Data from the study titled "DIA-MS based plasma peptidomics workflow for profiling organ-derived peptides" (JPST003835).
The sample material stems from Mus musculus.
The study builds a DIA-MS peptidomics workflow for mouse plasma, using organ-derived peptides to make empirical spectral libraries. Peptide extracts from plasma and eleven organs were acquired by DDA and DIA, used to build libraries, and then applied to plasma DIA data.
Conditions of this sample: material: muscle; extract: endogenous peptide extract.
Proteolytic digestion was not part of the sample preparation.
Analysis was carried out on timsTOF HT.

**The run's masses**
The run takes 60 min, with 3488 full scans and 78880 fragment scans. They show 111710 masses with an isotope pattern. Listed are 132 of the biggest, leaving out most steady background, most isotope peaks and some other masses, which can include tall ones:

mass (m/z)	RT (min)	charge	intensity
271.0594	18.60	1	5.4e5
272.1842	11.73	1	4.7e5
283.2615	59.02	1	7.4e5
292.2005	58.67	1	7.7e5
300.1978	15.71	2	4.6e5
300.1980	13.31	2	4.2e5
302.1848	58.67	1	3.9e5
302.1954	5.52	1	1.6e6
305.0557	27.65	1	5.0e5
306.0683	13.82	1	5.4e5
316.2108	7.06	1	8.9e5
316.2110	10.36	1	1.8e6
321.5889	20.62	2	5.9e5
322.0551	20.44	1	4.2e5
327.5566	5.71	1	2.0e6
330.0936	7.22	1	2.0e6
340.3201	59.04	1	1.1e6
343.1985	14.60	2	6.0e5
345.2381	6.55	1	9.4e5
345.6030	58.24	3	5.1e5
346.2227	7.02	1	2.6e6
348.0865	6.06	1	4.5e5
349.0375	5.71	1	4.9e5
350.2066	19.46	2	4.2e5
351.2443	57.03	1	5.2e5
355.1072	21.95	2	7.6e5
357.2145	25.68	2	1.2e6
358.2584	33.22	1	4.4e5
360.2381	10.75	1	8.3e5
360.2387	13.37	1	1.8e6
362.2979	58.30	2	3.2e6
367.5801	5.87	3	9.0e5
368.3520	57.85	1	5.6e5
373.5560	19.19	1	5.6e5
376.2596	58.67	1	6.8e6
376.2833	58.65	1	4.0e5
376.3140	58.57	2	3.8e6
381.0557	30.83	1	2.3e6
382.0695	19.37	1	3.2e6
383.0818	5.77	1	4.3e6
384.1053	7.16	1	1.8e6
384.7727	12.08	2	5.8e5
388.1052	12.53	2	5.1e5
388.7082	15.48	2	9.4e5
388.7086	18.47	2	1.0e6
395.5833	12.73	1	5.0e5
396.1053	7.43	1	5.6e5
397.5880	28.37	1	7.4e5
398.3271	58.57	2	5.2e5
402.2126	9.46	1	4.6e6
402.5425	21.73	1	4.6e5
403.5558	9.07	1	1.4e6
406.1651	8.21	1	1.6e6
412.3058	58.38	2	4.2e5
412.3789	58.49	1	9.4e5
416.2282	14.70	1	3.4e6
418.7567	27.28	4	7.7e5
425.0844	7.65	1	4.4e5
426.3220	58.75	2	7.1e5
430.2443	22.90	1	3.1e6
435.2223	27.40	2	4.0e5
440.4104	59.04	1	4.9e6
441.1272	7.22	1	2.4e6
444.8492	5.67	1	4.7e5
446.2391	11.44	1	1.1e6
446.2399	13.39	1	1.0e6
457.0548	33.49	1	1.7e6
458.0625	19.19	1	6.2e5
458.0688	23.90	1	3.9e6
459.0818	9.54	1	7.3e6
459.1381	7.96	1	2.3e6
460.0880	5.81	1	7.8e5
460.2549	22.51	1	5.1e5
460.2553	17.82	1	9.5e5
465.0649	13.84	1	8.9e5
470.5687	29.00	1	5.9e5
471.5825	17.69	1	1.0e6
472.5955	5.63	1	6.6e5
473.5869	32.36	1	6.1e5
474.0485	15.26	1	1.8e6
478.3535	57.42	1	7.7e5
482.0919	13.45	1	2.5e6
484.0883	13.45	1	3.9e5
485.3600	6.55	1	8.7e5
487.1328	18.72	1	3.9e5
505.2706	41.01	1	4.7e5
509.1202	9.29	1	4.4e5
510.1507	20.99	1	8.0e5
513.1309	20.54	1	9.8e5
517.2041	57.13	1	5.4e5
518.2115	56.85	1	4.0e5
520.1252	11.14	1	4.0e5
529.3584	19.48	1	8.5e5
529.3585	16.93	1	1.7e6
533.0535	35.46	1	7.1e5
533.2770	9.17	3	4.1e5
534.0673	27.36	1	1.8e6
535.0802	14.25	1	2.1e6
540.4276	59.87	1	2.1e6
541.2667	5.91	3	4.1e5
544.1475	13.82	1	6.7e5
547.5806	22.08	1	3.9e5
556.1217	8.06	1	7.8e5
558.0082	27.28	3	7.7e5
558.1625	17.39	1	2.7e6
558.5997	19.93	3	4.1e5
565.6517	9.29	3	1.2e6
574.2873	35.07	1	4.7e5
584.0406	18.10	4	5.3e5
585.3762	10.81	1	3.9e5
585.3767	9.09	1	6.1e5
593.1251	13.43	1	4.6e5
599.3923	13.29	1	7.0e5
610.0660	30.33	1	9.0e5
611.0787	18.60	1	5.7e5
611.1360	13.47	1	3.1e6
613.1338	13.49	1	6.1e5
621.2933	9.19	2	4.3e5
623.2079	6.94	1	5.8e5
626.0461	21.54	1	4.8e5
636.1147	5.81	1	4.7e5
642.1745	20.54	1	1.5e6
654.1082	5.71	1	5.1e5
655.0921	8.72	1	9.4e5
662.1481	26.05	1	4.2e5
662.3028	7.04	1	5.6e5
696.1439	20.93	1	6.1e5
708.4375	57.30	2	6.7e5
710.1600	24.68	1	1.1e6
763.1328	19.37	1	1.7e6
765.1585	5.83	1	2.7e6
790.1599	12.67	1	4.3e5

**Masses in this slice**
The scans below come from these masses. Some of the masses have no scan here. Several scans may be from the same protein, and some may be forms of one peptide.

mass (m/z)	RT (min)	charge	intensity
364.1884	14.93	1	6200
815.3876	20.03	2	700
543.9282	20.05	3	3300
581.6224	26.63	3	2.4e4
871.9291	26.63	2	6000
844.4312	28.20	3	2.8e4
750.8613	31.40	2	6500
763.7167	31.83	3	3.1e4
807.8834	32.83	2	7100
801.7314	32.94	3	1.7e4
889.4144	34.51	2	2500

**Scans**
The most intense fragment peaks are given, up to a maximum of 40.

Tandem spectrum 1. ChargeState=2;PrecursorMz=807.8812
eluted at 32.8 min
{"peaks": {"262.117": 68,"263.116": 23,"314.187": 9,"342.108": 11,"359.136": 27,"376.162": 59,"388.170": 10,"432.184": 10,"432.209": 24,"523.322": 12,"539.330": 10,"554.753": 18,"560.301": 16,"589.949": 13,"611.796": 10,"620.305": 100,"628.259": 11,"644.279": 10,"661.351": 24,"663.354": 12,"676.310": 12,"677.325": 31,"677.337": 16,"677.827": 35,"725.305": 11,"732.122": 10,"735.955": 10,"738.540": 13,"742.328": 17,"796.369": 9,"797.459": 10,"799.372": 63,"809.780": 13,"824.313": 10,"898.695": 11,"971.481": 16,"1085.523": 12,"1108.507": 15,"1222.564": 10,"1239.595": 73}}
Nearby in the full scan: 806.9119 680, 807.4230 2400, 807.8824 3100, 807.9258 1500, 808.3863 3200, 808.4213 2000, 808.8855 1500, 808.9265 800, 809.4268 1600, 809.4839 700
Rank 1: NFNPGNYFTKGGADL [99%]
Explained peaks:
| m/z | ion |
|---|---|
| 262.117 | b2 |
| 359.136 | b3-NH3 |
| 376.162 | b3 |
| 432.184 | internal PGNY |
| 432.209 | y5 |
| 560.301 | y6 |
| 620.305 | y12++ |
| 644.279 | b6 |
| 661.351 | y7 |
| 676.310 | b13-NH3++ |
| 677.325 | y13++ |
| 677.827 | y13++ 13C |
| 742.328 | b14++ |
| 799.372 | precursor-NH3++ |
| 971.481 | y9 |
| 1085.523 | y10 |
| 1222.564 | b11-H2O |
| 1239.595 | y12 |

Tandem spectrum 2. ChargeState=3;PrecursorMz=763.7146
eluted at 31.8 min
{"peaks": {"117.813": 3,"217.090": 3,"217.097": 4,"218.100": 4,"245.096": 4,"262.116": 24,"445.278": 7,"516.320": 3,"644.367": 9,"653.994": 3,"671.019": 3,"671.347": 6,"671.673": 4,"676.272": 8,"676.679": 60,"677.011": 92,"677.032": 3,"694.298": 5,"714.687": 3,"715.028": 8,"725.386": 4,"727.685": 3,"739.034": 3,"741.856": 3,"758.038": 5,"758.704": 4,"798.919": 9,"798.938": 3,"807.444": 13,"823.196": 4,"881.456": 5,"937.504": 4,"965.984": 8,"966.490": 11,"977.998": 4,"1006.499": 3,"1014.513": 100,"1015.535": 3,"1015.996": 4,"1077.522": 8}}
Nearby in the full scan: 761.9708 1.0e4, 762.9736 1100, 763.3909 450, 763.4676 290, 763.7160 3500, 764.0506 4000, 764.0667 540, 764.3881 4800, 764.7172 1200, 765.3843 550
Rank 1: FNPGNYFTKGGADLYQAQLKG [90%]
Explained peaks:
| m/z | ion |
|---|---|
| 245.096 | b2-NH3 |
| 262.116 | b2 |
| 445.278 | y4 |
| 516.320 | y5 |
| 644.367 | y6 |
| 676.272 | b6-NH3 |
| 676.679 | y19+++ |
| 677.011 | y19+++ 13C |
| 714.687 | y20+++ |
| 725.386 | y14++ |
| 741.856 | b14++ |
| 758.038 | precursor-NH3+++ |
| 798.919 | y15++ |
| 807.444 | y7 |
| 965.984 | y18++ |
| 966.490 | y18++ 13C |
| 1014.513 | y19++ |

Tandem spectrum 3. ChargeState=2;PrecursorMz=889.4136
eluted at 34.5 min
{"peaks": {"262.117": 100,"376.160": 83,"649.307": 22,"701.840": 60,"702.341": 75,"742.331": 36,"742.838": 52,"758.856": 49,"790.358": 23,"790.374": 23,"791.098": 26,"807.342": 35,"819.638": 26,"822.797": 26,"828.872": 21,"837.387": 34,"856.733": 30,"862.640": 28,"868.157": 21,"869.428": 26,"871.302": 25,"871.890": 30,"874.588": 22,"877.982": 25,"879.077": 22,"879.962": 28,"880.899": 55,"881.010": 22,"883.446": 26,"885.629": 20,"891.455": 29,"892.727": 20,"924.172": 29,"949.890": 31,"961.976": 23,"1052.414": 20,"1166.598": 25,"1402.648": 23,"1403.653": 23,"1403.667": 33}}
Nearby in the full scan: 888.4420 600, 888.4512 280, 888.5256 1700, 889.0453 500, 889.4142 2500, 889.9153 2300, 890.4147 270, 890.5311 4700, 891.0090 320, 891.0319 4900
Compared with scan 1, the neutral mass is about 163.06 Da heavier. The peaks in common include scan 1's b2, b3 and b14++. Moved by the same mass, divided by the ion's charge: scan 1's b6 to 807.342 (b7 here), y12 to 1402.648 (y13 here), y12++ to 701.840 (y13++ here), y13++ to 758.856 (y14++ here).
Rank 1: NFNPGNYFTKGGADLY [90%]
Explained peaks:
| m/z | ion |
|---|---|
| 262.117 | b2 |
| 376.160 | b3 |
| 649.307 | b12++ |
| 701.840 | y13++ |
| 702.341 | y13++ 13C |
| 742.331 | b14++ |
| 742.838 | b14++ 13C |
| 758.856 | y14++ |
| 790.358 | b15-NH3++ |
| 807.342 | b7 |
| 880.899 | precursor-NH3++ |
| 1402.648 | y13 |
| 1403.653 | y13 13C |

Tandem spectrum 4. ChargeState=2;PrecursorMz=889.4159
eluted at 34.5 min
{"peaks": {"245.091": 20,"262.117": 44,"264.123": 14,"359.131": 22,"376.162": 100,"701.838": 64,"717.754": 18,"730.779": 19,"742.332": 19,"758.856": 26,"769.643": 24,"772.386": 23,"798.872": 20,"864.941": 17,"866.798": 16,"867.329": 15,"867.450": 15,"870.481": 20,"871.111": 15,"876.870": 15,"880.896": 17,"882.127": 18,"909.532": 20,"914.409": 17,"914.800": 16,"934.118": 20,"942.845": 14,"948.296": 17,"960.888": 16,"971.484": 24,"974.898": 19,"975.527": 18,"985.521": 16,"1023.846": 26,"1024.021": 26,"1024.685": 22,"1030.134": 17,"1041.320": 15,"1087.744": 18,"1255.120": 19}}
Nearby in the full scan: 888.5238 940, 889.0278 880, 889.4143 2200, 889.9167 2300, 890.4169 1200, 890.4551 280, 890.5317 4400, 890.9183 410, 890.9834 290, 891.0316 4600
Same precursor as scan 3 and at about the same time. Shared peaks include that scan's b2, b3, b14++, y13++ and y14++.
Rank 1: NFNPGNYFTKGGADLY [90%]
Explained peaks:
| m/z | ion |
|---|---|
| 245.091 | b2-NH3 |
| 262.117 | b2 |
| 359.131 | b3-NH3 |
| 376.162 | b3 |
| 701.838 | y13++ |
| 742.332 | b14++ |
| 758.856 | y14++ |
| 798.872 | b15++ |
| 880.896 | precursor-NH3++ |
| 971.484 | y9 |

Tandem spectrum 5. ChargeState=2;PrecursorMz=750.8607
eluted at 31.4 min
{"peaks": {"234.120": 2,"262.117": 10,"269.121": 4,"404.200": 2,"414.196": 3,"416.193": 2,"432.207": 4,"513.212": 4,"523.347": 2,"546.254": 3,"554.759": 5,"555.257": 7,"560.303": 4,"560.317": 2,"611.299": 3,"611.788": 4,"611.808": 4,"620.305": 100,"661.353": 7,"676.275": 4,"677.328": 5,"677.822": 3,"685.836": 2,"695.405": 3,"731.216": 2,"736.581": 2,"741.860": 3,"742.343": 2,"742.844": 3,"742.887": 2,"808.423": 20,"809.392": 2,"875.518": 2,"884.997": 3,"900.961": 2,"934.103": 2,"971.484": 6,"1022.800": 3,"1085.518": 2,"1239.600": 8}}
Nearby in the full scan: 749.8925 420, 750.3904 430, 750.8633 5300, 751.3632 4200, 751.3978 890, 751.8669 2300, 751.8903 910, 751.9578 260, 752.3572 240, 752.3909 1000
Relative to scan 1, the neutral mass is about 114.04 Da lighter. The peaks in common include scan 1's y5, y6, y7, y9, y10, y12, y12++ and y13++. Moved by the same mass: scan 1's b3 to 262.117 (b2 here).
Rank 1: FNPGNYFTKGGADL [99%]
Explained peaks:
| m/z | ion |
|---|---|
| 234.120 | a2 |
| 262.117 | b2 |
| 414.196 | y5-H2O |
| 416.193 | b4 |
| 432.207 | y5 |
| 513.212 | b5-NH3 |
| 554.759 | b10-H2O++ |
| 555.257 | b10-NH3++ |
| 560.303 | y6 |
| 611.299 | y12-H2O++ |
| 611.788 | y12-NH3++ |
| 620.305 | y12++ |
| 661.353 | y7 |
| 676.275 | b6-NH3 |
| 677.328 | y13++ |
| 741.860 | precursor-H2O++ |
| 742.343 | precursor-NH3++ |
| 742.844 | precursor-NH3++ 13C |
| 808.423 | y8 |
| 971.484 | y9 |
| 1085.518 | y10 |
| 1239.600 | y12 |

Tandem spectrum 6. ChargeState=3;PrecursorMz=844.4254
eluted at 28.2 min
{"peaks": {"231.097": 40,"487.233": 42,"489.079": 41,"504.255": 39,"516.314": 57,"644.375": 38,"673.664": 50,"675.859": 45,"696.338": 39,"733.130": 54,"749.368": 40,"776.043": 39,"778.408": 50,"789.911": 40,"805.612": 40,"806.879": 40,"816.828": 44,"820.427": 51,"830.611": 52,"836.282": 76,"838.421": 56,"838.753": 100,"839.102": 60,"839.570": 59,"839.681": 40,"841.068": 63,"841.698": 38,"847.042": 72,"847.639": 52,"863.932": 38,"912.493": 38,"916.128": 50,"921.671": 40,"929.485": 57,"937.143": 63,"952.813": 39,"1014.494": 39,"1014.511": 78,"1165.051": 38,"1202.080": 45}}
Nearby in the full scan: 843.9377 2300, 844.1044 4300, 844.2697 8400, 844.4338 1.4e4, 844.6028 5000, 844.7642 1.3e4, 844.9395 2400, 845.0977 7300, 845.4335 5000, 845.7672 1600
Relative to scan 2, the neutral mass is about 242.13 Da heavier. The peaks in common include that scan's y5, y6 and y19++. Shifted by that mass: that scan's b2 to 504.255 (b4 here).
Rank 1: KNFNPGNYFTKGGADLYQAQLKG [60%]
Explained peaks:
| m/z | ion |
|---|---|
| 487.233 | b4-NH3 |
| 504.255 | b4 |
| 516.314 | y5 |
| 644.375 | y6 |
| 789.911 | y15-H2O++ |
| 838.421 | precursor-H2O+++ |
| 838.753 | precursor-NH3+++ |
| 1014.511 | y19++ |
| 1202.080 | y22++ |

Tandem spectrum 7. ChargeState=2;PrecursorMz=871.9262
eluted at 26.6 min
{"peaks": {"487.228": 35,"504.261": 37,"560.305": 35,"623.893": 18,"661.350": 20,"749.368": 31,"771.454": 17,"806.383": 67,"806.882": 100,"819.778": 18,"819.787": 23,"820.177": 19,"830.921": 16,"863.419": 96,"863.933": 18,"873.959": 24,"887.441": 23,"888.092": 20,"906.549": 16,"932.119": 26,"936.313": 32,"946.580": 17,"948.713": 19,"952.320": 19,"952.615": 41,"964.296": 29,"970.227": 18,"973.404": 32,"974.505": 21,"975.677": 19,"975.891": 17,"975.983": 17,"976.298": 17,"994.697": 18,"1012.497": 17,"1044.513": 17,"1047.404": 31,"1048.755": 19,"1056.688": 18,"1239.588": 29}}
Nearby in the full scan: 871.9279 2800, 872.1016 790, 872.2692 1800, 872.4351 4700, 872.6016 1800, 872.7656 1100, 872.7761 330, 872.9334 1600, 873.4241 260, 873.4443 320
Against scan 1, the neutral mass is about 128.09 Da heavier. The peaks in common include scan 1's y6, y7 and y12. Shifted by that mass, divided by the ion's charge: scan 1's b3 to 504.261 (b4 here), b14++ to 806.383 (b15++ here).
Rank 1: KNFNPGNYFTKGGADL [90%]
Explained peaks:
| m/z | ion |
|---|---|
| 487.228 | b4-NH3 |
| 504.261 | b4 |
| 560.305 | y6 |
| 661.350 | y7 |
| 806.383 | b15++ |
| 806.882 | b15++ 13C |
| 863.419 | precursor-NH3++ |
| 1239.588 | y12 |

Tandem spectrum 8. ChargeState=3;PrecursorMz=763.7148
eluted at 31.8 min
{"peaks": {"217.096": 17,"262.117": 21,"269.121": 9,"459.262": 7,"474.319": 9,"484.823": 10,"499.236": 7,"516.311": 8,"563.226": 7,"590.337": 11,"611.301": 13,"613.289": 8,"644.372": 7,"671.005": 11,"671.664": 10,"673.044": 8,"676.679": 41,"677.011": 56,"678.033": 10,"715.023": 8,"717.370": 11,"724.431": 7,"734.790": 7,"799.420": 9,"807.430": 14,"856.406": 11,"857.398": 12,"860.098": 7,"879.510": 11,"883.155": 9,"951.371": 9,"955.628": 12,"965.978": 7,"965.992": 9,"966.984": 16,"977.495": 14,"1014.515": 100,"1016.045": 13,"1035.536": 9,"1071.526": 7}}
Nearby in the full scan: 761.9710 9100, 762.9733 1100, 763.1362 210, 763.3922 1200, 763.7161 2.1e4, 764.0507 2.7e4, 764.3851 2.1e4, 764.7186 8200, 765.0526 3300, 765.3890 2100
Same precursor as scan 2 and at about the same time. Recurring here: scan 2's b2, y5, y6, y7, y18++ and y19++.
Rank 1: FNPGNYFTKGGADLYQAQLKG [90%]
Explained peaks:
| m/z | ion |
|---|---|
| 262.117 | b2 |
| 269.121 | internal NPG |
| 516.311 | y5 |
| 644.372 | y6 |
| 807.430 | y7 |
| 965.992 | y18++ |
| 1014.515 | y19++ |
| 1035.536 | y9 |
| 1071.526 | y20++ |

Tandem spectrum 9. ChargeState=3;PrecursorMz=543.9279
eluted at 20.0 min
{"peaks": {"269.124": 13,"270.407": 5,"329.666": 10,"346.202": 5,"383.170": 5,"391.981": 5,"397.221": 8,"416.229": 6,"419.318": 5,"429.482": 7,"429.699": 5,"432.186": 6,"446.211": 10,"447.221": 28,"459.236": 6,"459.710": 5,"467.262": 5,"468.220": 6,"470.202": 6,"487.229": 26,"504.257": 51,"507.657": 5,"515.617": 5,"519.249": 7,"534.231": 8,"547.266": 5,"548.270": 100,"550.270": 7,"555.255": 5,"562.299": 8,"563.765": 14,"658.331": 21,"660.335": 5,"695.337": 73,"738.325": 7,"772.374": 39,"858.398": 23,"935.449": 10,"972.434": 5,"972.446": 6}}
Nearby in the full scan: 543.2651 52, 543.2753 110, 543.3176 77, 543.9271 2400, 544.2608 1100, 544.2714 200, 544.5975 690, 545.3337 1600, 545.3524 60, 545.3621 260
Relative to scan 7, this peptide measures about 113.08 Da lighter. Recurring here: scan 7's b4. Shifted by that mass: that scan's y6 to 447.221 (y5 here), y7 to 548.270 (y6 here).
Rank 1: KNFNPGNYFTKGGAD [90%]
Explained peaks:
| m/z | ion |
|---|---|
| 269.124 | internal NPG |
| 329.666 | b6++ |
| 383.170 | internal NPGN |
| 429.699 | y8++ |
| 432.186 | internal PGNY |
| 447.221 | y5 |
| 459.710 | b8-NH3++ |
| 468.220 | b8++ |
| 487.229 | b4-NH3 |
| 504.257 | b4 |
| 548.270 | y6 |
| 555.255 | y11-NH3++ |
| 563.765 | y11++ |
| 658.331 | b6 |
| 695.337 | y7 |
| 772.374 | b7 |
| 858.398 | y8 |
| 935.449 | b8 |
| 972.446 | y9 |

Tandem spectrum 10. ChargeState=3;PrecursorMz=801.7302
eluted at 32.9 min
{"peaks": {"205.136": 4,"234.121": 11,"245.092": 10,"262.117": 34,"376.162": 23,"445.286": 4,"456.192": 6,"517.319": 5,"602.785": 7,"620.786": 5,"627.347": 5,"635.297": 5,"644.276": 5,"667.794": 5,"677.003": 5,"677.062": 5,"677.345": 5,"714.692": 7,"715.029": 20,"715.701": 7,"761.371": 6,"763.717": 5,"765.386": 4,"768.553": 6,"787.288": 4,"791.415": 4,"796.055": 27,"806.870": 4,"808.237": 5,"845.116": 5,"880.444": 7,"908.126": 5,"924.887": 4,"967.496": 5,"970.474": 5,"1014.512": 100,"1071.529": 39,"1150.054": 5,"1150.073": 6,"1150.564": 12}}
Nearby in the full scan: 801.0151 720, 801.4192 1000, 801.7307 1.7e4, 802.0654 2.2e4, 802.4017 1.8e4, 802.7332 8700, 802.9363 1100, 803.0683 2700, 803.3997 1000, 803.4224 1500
Against scan 8, this peptide measures about 114.05 Da heavier. Recurring here: that scan's y19++ and y20++. Moved by the same mass: that scan's b2 to 376.162 (b3 here).
Rank 1: NFNPGNYFTKGGADLYQAQLKG [60%]
Explained peaks:
| m/z | ion |
|---|---|
| 234.121 | a2 |
| 245.092 | b2-NH3 |
| 262.117 | b2 |
| 376.162 | b3 |
| 456.192 | b4-NH3 |
| 620.786 | b11++ |
| 627.347 | y6-NH3 |
| 644.276 | b6 |
| 714.692 | y20+++ |
| 796.055 | precursor-NH3+++ |
| 880.444 | y16++ |
| 1014.512 | y19++ |
| 1071.529 | y20++ |

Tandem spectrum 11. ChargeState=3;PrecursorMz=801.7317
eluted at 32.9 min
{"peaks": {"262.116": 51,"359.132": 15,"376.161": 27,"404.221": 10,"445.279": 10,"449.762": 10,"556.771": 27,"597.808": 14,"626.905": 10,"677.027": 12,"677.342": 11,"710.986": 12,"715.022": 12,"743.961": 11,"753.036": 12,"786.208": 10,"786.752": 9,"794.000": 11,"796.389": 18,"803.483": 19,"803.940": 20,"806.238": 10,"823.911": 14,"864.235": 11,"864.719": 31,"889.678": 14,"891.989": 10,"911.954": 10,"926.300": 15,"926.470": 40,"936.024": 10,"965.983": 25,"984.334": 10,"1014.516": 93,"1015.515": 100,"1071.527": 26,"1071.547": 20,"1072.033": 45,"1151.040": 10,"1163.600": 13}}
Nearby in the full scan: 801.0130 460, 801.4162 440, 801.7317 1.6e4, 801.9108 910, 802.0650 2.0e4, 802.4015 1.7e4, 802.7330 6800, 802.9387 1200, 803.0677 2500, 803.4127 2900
Relative to scan 8, the neutral mass is about 114.05 Da heavier. Shared peaks include that scan's y18++, y19++ and y20++. Moved by the same mass: scan 8's b2 to 376.161 (b3 here).
Rank 1: NFNPGNYFTKGGADLYQAQLKG [90%]
Explained peaks:
| m/z | ion |
|---|---|
| 262.116 | b2 |
| 359.132 | b3-NH3 |
| 376.161 | b3 |
| 404.221 | y7++ |
| 445.279 | y4 |
| 965.983 | y18++ |
| 1014.516 | y19++ |
| 1071.527 | y20++ |
| 1072.033 | y20++ 13C |
| 1163.600 | y11 |

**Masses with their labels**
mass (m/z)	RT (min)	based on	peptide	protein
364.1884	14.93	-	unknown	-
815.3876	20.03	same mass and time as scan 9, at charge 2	KNFNPGNYFTKGGAD	Semenoclotin (Q62216)
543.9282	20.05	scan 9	KNFNPGNYFTKGGAD	Semenoclotin (Q62216)
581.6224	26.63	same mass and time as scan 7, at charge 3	KNFNPGNYFTKGGADL	Semenoclotin (Q62216)
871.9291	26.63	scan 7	KNFNPGNYFTKGGADL	Semenoclotin (Q62216)
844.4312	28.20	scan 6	KNFNPGNYFTKGGADLYQAQLKG (uncertain)	Semenoclotin (Q62216), if the peptide is right
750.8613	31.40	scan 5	FNPGNYFTKGGADL	Semenoclotin (Q62216)
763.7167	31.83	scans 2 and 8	FNPGNYFTKGGADLYQAQLKG	Semenoclotin (Q62216)
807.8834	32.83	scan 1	NFNPGNYFTKGGADL	Semenoclotin (Q62216)
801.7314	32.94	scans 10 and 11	NFNPGNYFTKGGADLYQAQLKG	Semenoclotin (Q62216)
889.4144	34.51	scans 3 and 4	NFNPGNYFTKGGADLY	Semenoclotin (Q62216)

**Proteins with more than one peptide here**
- Scans 1, 2, 3, 4, 5, 7, 8, 9 and 11: 7 peptides of Semenoclotin (Q62216). These scans cover residues 353-375 of its 375 residues. Scans 6 and 10 may belong here too.